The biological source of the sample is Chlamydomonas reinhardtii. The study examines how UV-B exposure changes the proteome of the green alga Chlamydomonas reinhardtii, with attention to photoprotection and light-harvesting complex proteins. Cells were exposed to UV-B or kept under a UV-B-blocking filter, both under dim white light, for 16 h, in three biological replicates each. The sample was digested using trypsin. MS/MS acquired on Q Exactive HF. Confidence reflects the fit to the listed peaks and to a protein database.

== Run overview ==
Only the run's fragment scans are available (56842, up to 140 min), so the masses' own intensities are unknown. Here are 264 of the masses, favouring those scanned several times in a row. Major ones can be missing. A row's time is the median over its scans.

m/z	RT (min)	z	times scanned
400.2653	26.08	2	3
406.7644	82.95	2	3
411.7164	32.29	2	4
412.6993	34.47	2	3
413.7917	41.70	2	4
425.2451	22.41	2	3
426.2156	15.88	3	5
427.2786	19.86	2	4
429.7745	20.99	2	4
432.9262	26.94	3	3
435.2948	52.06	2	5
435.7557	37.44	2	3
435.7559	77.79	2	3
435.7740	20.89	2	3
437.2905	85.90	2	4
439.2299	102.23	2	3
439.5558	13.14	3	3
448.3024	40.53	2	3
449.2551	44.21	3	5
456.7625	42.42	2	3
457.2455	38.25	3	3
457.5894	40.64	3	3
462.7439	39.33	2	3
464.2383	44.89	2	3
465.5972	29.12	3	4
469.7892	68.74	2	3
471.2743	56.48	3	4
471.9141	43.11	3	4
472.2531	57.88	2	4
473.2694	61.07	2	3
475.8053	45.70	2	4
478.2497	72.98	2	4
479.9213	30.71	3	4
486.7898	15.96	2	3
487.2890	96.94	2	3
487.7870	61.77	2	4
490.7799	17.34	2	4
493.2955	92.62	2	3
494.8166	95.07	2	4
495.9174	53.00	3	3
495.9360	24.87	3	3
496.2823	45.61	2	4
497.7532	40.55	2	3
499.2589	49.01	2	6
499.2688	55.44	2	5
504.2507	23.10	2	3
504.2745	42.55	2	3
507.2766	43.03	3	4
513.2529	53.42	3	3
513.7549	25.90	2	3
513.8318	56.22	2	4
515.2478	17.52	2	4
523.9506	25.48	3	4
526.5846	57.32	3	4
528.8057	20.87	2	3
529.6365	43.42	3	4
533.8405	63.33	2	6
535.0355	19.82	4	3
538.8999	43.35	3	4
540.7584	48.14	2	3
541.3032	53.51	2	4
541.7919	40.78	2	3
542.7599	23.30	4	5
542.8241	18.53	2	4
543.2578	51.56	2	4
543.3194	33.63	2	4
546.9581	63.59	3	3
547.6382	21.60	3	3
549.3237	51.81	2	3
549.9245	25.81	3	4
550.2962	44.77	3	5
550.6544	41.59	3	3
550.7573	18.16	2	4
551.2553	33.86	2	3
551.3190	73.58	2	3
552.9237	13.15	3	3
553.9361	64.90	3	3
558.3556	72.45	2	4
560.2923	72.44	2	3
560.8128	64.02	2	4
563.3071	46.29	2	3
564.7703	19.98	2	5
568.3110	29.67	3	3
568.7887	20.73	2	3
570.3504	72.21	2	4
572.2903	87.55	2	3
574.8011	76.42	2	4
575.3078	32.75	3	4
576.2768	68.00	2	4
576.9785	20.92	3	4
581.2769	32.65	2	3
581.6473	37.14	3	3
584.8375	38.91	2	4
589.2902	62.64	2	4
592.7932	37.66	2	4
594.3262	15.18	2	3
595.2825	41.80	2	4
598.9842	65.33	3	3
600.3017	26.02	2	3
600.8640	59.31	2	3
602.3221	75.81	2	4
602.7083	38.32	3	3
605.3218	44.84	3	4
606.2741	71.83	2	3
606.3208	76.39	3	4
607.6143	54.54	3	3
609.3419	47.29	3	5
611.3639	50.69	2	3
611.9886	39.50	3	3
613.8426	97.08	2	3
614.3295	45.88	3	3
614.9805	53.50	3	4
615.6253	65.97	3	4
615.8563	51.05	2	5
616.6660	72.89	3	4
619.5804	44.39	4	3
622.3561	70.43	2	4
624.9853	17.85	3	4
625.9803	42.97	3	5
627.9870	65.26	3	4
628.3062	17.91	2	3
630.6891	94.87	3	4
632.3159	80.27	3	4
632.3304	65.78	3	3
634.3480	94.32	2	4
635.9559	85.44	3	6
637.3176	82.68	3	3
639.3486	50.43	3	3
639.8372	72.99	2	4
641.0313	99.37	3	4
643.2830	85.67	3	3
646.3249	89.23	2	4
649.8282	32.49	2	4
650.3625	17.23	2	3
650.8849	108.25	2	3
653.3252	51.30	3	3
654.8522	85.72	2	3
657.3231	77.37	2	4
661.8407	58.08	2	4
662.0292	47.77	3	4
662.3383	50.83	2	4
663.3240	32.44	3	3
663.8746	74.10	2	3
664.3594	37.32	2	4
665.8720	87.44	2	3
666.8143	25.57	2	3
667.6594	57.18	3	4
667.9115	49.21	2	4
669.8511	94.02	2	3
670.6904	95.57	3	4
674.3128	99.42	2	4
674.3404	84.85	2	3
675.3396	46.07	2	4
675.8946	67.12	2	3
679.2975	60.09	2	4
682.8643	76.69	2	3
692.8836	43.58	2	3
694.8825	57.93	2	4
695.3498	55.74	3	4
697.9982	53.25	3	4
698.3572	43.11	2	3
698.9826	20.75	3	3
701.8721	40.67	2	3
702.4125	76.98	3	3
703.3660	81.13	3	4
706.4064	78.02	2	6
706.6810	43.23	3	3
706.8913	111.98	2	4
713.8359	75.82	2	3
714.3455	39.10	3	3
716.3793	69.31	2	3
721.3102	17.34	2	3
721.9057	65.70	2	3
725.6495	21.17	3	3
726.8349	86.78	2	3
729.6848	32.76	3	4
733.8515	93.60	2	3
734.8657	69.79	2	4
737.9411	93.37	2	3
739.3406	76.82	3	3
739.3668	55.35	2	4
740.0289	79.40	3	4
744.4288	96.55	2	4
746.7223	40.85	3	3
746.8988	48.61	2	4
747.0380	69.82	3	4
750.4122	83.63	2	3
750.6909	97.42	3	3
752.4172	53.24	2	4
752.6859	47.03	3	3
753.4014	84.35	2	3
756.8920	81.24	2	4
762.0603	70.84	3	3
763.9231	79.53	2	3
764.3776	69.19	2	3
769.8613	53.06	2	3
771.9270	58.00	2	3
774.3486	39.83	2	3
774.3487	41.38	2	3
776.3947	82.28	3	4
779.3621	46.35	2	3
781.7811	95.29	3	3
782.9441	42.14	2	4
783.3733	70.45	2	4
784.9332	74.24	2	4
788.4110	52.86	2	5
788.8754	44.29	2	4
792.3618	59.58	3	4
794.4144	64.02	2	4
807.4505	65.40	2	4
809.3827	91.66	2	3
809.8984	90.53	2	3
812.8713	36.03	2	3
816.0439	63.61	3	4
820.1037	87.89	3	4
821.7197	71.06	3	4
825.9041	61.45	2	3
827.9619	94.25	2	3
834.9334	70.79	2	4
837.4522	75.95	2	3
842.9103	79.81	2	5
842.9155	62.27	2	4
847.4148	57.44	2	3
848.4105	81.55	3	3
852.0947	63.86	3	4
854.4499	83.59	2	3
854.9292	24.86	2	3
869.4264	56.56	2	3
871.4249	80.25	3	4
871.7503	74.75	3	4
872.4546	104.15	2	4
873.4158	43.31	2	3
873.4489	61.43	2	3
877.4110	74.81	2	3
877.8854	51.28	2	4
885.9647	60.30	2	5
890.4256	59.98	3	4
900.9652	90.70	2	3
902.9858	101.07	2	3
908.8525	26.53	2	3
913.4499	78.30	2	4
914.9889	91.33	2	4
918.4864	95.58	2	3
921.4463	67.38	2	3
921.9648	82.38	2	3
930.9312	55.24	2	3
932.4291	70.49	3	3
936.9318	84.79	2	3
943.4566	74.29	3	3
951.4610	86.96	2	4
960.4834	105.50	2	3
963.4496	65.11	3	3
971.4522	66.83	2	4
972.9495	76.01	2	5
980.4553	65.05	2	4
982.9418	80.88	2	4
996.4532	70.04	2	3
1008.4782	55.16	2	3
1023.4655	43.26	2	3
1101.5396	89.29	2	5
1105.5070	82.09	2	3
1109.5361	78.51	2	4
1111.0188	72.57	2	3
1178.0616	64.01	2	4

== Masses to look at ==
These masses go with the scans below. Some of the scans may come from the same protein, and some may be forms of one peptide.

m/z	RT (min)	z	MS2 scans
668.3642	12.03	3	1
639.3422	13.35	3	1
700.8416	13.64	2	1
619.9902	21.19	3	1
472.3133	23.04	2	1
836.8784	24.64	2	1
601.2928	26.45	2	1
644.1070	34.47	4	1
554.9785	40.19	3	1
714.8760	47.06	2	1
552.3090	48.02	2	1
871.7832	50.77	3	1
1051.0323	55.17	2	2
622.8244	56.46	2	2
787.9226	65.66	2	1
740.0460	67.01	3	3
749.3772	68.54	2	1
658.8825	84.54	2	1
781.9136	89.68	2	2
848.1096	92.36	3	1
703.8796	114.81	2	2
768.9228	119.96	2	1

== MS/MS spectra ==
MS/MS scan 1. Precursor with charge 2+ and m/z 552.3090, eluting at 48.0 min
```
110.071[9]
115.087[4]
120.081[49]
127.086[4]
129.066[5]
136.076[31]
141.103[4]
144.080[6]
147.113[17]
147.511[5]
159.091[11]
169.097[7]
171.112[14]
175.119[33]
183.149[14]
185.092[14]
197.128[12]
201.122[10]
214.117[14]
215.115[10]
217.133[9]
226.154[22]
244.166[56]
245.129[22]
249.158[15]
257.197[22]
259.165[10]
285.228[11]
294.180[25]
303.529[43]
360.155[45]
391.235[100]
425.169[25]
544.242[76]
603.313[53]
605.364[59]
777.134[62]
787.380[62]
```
Best match: VNDGITLPFK
Reliability: fair
Identified fragments: 120.08: immonium F; 147.11: y(1); 214.12: b(2); 294.18: y(2); 391.24: y(3); 605.36: y(5)

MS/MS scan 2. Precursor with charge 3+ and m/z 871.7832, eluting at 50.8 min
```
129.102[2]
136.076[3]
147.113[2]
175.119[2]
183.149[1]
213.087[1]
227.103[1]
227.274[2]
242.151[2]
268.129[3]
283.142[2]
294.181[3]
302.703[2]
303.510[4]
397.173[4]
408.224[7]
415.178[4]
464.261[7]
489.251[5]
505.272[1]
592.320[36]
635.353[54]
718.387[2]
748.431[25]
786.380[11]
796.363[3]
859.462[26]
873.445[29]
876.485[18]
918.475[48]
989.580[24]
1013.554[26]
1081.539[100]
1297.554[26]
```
Best match: VVQHQPTQYPTSEEIQLGGINFK
Reliability: firm
Identified fragments: 129.10: y(1)-H2O; 136.08: immonium Y; 147.11: y(1); 242.15: int(IQ); 294.18: y(2); 408.22: y(3); 464.26: b(4); 592.32: b(5); 635.35: y(6); 718.39: y(13)^2+; 748.43: y(7); 859.46: y(8)-NH3; 876.49: y(8); 918.48: b(8); 989.58: y(9); 1081.54: b(9)

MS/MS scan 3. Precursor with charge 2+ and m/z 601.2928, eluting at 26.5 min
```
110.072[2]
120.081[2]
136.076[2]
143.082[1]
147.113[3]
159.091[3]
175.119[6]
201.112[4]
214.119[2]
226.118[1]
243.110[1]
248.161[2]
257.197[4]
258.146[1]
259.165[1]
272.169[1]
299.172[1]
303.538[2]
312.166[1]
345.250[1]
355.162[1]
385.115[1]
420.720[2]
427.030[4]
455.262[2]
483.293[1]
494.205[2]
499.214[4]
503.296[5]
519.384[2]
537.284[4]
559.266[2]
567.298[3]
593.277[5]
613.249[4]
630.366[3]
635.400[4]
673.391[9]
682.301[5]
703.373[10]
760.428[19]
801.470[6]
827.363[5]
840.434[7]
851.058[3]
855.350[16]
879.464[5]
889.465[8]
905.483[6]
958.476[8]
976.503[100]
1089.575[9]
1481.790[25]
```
Best match: [+27.9949]-FWHNQNVTK
Reliability: good
Identified fragments: 110.07: immonium H; 120.08: immonium F; 147.11: y(1); 159.09: immonium W; 248.16: y(2); 420.72: y(7)^2+; 499.21: b(3); 613.25: b(4); 703.37: y(6); 827.36: a(6); 840.43: y(7); 855.35: b(6)

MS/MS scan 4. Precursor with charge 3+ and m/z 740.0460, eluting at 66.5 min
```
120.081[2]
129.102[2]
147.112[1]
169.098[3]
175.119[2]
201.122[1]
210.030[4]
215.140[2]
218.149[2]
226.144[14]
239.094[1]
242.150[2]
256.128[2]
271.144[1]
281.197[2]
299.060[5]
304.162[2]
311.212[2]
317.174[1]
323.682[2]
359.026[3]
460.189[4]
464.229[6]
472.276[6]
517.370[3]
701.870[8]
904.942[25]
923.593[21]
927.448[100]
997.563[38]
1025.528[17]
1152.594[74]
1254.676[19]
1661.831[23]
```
Best match: APAGLFGGFFTPKPAGPTAEER
Reliability: good
Identified fragments: 120.08: immonium F; 169.10: b(2); 175.12: y(1); 242.15: int(AGL); 256.13: int(GPT); 304.16: y(2); 464.23: y(9)^2+; 904.94: y(17)^2+; 927.45: y(9); 1025.53: y(20)^2+; 1152.59: y(11); 1661.83: y(16)

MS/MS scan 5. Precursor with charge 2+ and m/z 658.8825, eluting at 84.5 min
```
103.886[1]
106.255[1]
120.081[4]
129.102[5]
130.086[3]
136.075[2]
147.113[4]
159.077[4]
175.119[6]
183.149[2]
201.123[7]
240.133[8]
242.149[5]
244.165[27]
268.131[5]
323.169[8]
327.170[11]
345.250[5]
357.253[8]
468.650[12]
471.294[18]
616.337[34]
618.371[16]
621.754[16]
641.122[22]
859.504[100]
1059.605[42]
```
Best match: GTVSLGALFGGLPK
Reliability: firm
Identified fragments: 120.08: immonium F; 129.10: y(1)-H2O; 130.09: y(1)-NH3; 147.11: y(1); 159.08: b(2); 201.12: int(TV); 240.13: b(3)-H2O; 242.15: int(LGA); 244.17: y(2); 327.17: b(4)-H2O; 357.25: y(3); 471.29: y(5); 618.37: y(6); 859.50: y(9); 1059.61: y(11)

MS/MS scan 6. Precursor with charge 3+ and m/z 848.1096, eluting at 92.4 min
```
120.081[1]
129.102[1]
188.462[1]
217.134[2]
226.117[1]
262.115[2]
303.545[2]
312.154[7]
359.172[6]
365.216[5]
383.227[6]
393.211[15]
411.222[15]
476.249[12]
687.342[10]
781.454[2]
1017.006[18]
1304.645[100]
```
Best match: [-17.0265]-QVTVVPFNLEKPAEFEAAIGSANK
Reliability: tentative
Identified fragments: 120.08: immonium F; 129.10: y(1)-H2O; 262.12: int(FN); 312.15: b(3); 359.17: int(PFN); 383.23: a(4); 393.21: b(4)-H2O; 411.22: b(4); 476.25: y(5); 1017.01: y(19)^2+; 1304.65: y(13)

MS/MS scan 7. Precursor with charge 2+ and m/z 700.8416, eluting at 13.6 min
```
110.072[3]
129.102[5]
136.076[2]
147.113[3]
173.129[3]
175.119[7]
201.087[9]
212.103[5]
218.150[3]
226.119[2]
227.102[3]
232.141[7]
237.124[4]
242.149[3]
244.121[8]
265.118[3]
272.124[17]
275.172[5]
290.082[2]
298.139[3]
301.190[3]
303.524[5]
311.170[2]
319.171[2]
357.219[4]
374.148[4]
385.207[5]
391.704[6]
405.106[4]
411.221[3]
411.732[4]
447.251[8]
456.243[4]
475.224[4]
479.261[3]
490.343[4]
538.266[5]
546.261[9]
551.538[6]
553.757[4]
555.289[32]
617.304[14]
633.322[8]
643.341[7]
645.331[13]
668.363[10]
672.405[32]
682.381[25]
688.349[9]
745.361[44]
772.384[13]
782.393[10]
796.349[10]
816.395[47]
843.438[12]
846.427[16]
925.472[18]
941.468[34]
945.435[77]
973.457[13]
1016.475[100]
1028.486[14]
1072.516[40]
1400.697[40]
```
Best match: AEAIAEAGAAAGADGR
Reliability: firm
Identified fragments: 175.12: y(1); 201.09: b(2); 232.14: y(2); 272.12: b(3); 385.21: b(4); 456.24: b(5); 475.22: y(5); 546.26: y(6); 617.30: y(7); 688.35: y(8); 745.36: y(9); 816.40: y(10); 945.44: y(11); 1016.48: y(12)

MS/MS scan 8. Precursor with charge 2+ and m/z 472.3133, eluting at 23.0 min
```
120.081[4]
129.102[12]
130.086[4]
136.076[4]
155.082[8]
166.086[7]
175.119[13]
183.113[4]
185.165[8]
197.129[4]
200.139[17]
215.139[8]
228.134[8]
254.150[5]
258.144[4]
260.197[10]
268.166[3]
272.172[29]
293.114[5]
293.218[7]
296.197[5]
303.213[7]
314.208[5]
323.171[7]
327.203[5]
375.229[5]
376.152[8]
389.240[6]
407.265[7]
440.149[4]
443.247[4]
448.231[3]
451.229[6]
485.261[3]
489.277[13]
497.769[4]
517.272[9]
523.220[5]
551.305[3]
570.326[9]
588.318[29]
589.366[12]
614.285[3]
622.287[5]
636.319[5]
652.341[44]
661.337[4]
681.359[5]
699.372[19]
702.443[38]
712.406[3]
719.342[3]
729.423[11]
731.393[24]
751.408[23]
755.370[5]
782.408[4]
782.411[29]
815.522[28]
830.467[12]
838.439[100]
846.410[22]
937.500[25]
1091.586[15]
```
Best match: KLISILEK
Reliability: fair
Close rivals: KIISLLEK (speculative)
Mass alone cannot separate the I and L versions.
Identified fragments (top candidate): 129.10: y(1)-H2O; 130.09: y(1)-NH3; 258.14: y(2)-H2O; 389.24: y(3); 589.37: y(5); 702.44: y(6); 815.52: y(7)
Probably co-isolated: NLVPGVSVYGEKR (3+), giving 175.12: y(1); 228.13: b(2); 303.21: y(2); 327.20: b(3); 489.28: y(4); 652.34: y(5); 751.41: y(6); 838.44: y(7); 1091.59: y(10)

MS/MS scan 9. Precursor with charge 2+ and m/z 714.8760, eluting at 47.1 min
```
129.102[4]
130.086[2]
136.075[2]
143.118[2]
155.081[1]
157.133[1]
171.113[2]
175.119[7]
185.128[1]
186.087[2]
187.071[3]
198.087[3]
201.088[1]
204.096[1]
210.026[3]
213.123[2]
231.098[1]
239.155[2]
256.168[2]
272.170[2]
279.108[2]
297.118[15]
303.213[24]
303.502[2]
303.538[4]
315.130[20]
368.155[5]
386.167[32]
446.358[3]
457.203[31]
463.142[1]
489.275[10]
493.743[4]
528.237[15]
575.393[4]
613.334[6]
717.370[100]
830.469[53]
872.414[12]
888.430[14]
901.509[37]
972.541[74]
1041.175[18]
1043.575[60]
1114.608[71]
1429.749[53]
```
Best match: [+27.9949]-ASQAAAALLDADKR
Reliability: fair
Close rivals: AS[+27.9949]QAAAALLDADKR (speculative)
The peaks do not settle the modification site.
Identified fragments (top candidate): 157.13: int(AL-CO); 175.12: y(1); 185.13: int(AL); 187.07: b(2); 297.12: b(3)-H2O; 303.21: y(2); 315.13: b(3); 368.16: b(4)-H2O; 386.17: b(4); 457.20: b(5); 489.28: y(4); 528.24: b(6); 613.33: y(12)-NH3^2+; 830.47: y(7); 901.51: y(8); 972.54: y(9); 1043.58: y(10); 1114.61: y(11)

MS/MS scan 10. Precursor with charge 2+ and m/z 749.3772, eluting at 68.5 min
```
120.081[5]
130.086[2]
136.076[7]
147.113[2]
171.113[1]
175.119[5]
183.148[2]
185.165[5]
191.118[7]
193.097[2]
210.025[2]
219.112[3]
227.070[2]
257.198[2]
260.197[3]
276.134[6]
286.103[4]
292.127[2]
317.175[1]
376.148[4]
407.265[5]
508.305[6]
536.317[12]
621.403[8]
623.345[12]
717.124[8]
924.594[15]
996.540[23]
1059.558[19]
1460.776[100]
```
Best match: AFGYYQM[+15.9949]ITFLK
Reliability: firm
Identified fragments: 120.08: immonium F; 130.09: y(1)-NH3; 136.08: immonium Y; 147.11: y(1); 191.12: a(2); 219.11: b(2); 260.20: y(2); 276.13: b(3); 407.27: y(3); 508.31: y(4); 621.40: y(5); 1059.56: y(8)

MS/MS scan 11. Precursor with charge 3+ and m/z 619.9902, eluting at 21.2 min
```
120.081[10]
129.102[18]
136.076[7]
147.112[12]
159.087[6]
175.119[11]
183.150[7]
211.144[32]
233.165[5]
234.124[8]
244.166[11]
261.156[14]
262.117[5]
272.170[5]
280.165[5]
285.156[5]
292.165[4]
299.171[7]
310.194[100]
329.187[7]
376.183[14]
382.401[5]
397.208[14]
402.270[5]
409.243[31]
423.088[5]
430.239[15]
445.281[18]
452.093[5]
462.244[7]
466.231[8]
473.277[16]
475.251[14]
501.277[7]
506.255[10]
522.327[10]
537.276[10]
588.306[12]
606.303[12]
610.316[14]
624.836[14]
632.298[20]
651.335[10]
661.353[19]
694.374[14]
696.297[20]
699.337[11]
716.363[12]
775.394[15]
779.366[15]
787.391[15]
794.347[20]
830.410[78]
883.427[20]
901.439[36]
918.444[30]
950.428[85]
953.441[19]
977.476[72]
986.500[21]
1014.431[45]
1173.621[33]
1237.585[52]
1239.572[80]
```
Best match: [-17.0265]-QTIANVTTKQESVVDNK
Reliability: good
Identified fragments: 129.10: y(1)-H2O; 147.11: y(1); 261.16: y(2); 376.18: y(3); 397.21: b(4); 462.24: b(9)-NH3^2+; 475.25: y(4); 610.32: b(6); 661.35: y(6); 901.44: y(8)-NH3; 918.44: y(8)
Probably co-isolated: NFFNQSAPGTR (2+), giving 175.12: y(1); 262.12: b(2); 430.24: y(4); 501.28: y(5); 588.31: y(6); 716.36: y(7); 830.41: y(8); 977.48: y(9)

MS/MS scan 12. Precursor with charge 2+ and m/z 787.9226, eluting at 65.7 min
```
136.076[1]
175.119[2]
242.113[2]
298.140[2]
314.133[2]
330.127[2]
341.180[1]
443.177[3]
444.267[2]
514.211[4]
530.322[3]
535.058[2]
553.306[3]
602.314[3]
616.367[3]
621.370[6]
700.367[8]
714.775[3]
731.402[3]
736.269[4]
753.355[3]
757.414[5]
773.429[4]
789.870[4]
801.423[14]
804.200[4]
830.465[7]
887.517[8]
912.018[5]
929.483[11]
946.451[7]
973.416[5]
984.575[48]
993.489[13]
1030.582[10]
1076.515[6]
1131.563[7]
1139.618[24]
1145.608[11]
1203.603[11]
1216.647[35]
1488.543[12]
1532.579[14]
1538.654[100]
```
Best match: ASTVADSIVDALEKR
Reliability: firm
Identified fragments: 175.12: y(1); 242.11: b(3)-H2O; 341.18: b(4)-H2O; 616.37: y(5); 700.37: y(13)-NH3^2+; 731.40: y(6); 830.47: y(7); 1030.58: y(9); 1145.61: y(10); 1216.65: y(11)

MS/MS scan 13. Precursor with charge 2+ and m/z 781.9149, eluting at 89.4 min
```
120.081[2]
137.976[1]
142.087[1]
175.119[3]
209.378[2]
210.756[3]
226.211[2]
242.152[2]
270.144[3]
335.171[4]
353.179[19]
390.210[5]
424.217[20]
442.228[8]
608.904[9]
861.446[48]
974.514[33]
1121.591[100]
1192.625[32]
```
Best match: [+27.9949]-LQTAFLTQIESQR
Reliability: good
Identified fragments: 120.08: immonium F; 142.09: b(1); 175.12: y(1); 242.15: a(2); 270.14: b(2); 353.18: b(3)-H2O; 390.21: y(3); 424.22: b(4)-H2O; 442.23: b(4); 861.45: y(7); 974.51: y(8); 1121.59: y(9); 1192.63: y(10)

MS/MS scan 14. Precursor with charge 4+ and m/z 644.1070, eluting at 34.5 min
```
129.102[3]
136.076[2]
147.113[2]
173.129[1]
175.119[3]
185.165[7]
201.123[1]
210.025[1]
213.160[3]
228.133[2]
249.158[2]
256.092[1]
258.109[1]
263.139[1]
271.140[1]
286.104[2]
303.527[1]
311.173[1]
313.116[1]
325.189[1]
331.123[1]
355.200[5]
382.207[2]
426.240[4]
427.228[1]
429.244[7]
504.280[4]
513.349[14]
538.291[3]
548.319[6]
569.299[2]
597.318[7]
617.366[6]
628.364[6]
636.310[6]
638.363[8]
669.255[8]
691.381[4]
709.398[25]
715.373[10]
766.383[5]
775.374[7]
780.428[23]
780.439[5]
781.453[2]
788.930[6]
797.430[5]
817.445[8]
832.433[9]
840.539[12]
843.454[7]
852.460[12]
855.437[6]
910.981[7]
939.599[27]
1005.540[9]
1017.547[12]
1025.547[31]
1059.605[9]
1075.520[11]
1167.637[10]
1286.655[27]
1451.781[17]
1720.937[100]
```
Best match: AGAAKPAAAAAATVAAAAAAPKEEIPANK
Reliability: good
Identified fragments: 129.10: y(1)-H2O; 147.11: y(1); 271.14: b(4); 311.17: b(8)-NH3^2+; 355.20: b(9)^2+; 382.21: b(5)-NH3; 426.24: b(11)^2+; 429.24: y(4); 504.28: y(9)-H2O^2+; 638.36: b(8); 691.38: b(9)-H2O; 709.40: b(9); 780.44: b(10); 817.45: y(17)-H2O^2+; 1005.54: b(13)-H2O; 1167.64: y(11); 1451.78: y(15)

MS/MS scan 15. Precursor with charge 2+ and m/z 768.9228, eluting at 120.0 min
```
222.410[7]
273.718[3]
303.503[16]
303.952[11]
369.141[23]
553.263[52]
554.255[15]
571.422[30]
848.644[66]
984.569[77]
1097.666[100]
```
Best match: [-17.0265]-QADAALALLLADAAAR
Reliability: tentative
Identified fragments: 369.14: b(4); 553.26: b(6); 984.57: y(10); 1097.67: y(11)

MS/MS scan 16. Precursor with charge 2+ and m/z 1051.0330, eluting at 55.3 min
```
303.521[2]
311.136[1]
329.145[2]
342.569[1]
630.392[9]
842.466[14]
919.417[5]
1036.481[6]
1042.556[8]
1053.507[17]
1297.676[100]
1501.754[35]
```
Best match: EGAAVTAGFPTGAEPDTILQR
Reliability: good
Identified fragments: 311.14: b(4)-H2O; 329.15: b(4); 630.39: y(5); 842.47: y(7); 1042.56: y(9); 1297.68: y(12); 1501.75: y(14)

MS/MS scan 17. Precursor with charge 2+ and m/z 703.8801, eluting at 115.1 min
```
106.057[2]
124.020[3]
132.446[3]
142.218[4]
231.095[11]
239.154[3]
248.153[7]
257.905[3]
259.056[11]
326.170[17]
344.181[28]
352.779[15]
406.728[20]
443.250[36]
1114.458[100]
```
Best match: [+27.9949]-TTLVNLFSNLEK
Reliability: tentative
Identified fragments: 231.10: b(2); 326.17: b(3)-H2O; 344.18: b(3); 443.25: b(4)

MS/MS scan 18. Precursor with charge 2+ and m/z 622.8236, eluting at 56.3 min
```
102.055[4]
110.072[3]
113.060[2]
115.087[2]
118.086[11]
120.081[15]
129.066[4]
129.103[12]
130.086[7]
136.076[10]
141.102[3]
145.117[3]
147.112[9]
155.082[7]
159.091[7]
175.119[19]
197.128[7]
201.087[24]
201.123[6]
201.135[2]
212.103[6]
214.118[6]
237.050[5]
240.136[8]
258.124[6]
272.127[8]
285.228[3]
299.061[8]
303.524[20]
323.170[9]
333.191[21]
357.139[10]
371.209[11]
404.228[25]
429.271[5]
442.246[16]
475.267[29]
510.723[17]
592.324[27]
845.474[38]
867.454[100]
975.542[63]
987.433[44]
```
Best match: AEAQAWIAAWK
Reliability: firm
Identified fragments: 102.06: immonium E; 129.10: y(1)-H2O; 130.09: y(1)-NH3; 147.11: y(1); 159.09: immonium W; 201.09: b(2); 272.13: b(3); 333.19: y(2); 371.21: int(AWI); 404.23: y(3); 442.25: int(AWIA); 475.27: y(4); 845.47: y(7)

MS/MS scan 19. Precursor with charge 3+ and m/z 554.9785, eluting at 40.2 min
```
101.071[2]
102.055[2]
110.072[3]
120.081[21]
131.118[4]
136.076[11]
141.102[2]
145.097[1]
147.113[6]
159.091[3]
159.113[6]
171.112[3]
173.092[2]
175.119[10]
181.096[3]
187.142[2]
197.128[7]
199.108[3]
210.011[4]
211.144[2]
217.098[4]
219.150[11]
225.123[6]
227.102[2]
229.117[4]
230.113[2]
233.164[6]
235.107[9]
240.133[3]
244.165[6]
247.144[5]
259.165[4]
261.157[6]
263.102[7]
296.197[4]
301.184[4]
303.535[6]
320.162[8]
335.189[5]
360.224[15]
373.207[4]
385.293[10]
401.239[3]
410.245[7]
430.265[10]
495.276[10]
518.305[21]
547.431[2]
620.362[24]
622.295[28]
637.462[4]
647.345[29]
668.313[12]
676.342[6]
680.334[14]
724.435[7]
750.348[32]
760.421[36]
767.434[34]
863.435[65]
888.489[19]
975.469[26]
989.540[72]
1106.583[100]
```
Best match: LQTAFLTQIESQRK
Reliability: good
Identified fragments: 101.07: immonium Q; 102.06: immonium E; 120.08: immonium F; 147.11: y(1); 225.12: b(2)-NH3; 320.16: int(TAF); 495.28: y(8)^2+; 518.31: y(4); 647.35: y(5); 760.42: y(6); 888.49: y(7); 989.54: y(8)

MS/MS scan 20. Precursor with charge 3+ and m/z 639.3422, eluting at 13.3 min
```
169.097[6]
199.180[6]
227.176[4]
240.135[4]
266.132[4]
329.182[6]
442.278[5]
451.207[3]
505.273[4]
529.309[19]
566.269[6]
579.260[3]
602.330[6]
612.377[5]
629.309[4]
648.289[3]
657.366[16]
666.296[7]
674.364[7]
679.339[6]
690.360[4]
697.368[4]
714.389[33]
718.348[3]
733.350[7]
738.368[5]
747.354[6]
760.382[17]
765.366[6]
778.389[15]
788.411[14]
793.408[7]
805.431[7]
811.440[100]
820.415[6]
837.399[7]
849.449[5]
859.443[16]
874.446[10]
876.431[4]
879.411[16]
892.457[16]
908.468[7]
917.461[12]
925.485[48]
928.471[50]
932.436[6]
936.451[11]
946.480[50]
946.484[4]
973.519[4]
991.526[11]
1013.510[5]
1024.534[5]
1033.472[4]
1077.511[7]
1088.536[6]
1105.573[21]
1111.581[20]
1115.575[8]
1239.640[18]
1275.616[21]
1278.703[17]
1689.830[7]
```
Best match: ILNAQHQSVNPGQSGPIR
Reliability: firm
Identified fragments: 199.18: a(2); 227.18: b(2); 329.18: y(6)^2+; 442.28: y(4); 451.21: int(NAQH); 529.31: y(5); 657.37: y(6); 697.37: y(7)-NH3; 714.39: y(7); 788.41: y(15)^2+; 805.43: b(7); 811.44: y(8); 874.45: b(8)-H2O; 892.46: b(8); 908.47: y(9)-NH3; 925.49: y(9); 973.52: b(9)-H2O; 991.53: b(9); 1088.54: b(10)-NH3; 1105.57: b(10); 1111.58: y(11); 1239.64: y(12); 1689.83: y(16)

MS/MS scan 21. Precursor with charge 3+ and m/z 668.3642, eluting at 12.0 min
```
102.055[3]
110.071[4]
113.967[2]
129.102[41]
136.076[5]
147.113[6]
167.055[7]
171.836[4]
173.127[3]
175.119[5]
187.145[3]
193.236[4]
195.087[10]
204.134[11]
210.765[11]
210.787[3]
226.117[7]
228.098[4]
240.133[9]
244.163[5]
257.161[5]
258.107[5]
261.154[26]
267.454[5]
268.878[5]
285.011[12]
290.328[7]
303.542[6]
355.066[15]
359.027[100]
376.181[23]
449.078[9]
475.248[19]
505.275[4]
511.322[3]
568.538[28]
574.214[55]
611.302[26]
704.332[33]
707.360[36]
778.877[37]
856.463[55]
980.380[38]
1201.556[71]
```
Compared with scan 11, the neutral mass is about 145.12 Da heavier. The peaks in common include that scan's y(1), y(2), y(3) and y(4).
Best match: KQTIANVTTKQESVVDNK
Reliability: good
Identified fragments: 102.06: immonium E; 129.10: y(1)-H2O; 147.11: y(1); 240.13: b(2)-NH3; 257.16: b(2); 261.15: y(2); 376.18: y(3); 475.25: y(4)

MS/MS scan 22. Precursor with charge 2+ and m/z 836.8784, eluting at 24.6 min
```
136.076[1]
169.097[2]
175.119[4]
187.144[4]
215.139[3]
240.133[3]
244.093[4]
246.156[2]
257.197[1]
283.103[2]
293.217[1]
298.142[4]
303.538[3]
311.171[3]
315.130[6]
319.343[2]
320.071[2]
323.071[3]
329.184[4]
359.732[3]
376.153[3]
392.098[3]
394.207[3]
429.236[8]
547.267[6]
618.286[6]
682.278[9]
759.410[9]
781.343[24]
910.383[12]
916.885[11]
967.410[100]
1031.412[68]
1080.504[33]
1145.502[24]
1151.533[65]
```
Best match: TLNEAIGEYSSDAM[+15.9949]R
Reliability: good
Identified fragments: 136.08: immonium Y; 175.12: y(1); 187.14: a(2); 215.14: b(2); 311.17: b(3)-H2O; 315.13: int(NEA); 329.18: b(3); 618.29: y(6)-CH4SO; 682.28: y(6); 781.34: y(7)-CH4SO; 967.41: y(9)-CH4SO; 1031.41: y(9); 1151.53: y(11)-CH4SO

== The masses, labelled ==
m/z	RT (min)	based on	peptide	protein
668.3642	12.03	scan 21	KQTIANVTTKQESVVDNK	a variant or close relative of rps3
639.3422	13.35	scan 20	ILNAQHQSVNPGQSGPIR	Uncharacterized protein (A8JA80)
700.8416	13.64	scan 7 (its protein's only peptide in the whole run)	AEAIAEAGAAAGADGR	ubiquitinyl hydrolase 1 (A0A2K3E3G0) (rests on one peptide)
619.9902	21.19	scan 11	[-17.0265]-QTIANVTTKQESVVDNK	a variant or close relative of rps3
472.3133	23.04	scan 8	KLISILEK (I or L uncertain)	rps3
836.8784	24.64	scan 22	TLNEAIGEYSSDAM[+15.9949]R	Leucine--tRNA ligase (A0A2K3DQF5)
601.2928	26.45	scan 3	[+27.9949]-FWHNQNVTK	rps3
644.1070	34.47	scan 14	AGAAKPAAAAAATVAAAAAAPKEEIPANK	NAD(P)-binding domain-containing protein (A0A2K3DN68)
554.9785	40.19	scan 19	LQTAFLTQIESQRK	rps3
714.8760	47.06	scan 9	[+27.9949]-ASQAAAALLDADKR (site uncertain)	NAD(P)-binding domain-containing protein (A0A2K3DN68)
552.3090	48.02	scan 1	VNDGITLPFK (uncertain)	Uncharacterized protein (A8JA80), if the peptide is right
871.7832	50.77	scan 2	VVQHQPTQYPTSEEIQLGGINFK	Uncharacterized protein (A8JC30)
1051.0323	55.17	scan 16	EGAAVTAGFPTGAEPDTILQR	Leucine--tRNA ligase (A0A2K3DQF5)
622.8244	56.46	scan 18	AEAQAWIAAWK	NAD(P)-binding domain-containing protein (A0A2K3DN68)
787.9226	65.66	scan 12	ASTVADSIVDALEKR	rps3
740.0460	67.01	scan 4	APAGLFGGFFTPKPAGPTAEER	NAD(P)-binding domain-containing protein (A0A2K3DN68)
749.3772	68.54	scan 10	AFGYYQM[+15.9949]ITFLK	rps3
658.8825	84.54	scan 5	GTVSLGALFGGLPK	NAD(P)-binding domain-containing protein (A0A2K3DN68)
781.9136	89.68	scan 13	[+27.9949]-LQTAFLTQIESQR	rps3
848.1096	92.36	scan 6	[-17.0265]-QVTVVPFNLEKPAEFEAAIGSANK (uncertain)	NAD(P)-binding domain-containing protein (A0A2K3DN68), if the peptide is right
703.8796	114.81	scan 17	[+27.9949]-TTLVNLFSNLEK (only a guess)	rps3, if the peptide is right
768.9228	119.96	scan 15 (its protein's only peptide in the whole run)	[-17.0265]-QADAALALLLADAAAR (uncertain)	Uncharacterized protein (A0A2K3DLC4), if the peptide is right (rests on one peptide)

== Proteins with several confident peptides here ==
- Scans 3, 8, 10, 11, 12, 13, 19 and 21: 8 peptides of Small ribosomal subunit protein uS3c (rps3, Q08365) or of its close relatives. Scan 17 may belong here too.
- Scans 4, 5, 9, 14 and 18: 5 peptides of NAD(P)-binding domain-containing protein (CHLRE_06g269050v5, A0A2K3DN68). These scans cover residues 53-66, 365-378, 525-546 and 825-864 of its 898 residues. Scan 6 may belong here too.
- Scans 16 and 22: 2 peptides of Leucine--tRNA ligase (CHLRE_06g293582v5, A0A2K3DQF5). These scans cover residues 116-130 and 269-289 of its 482 residues.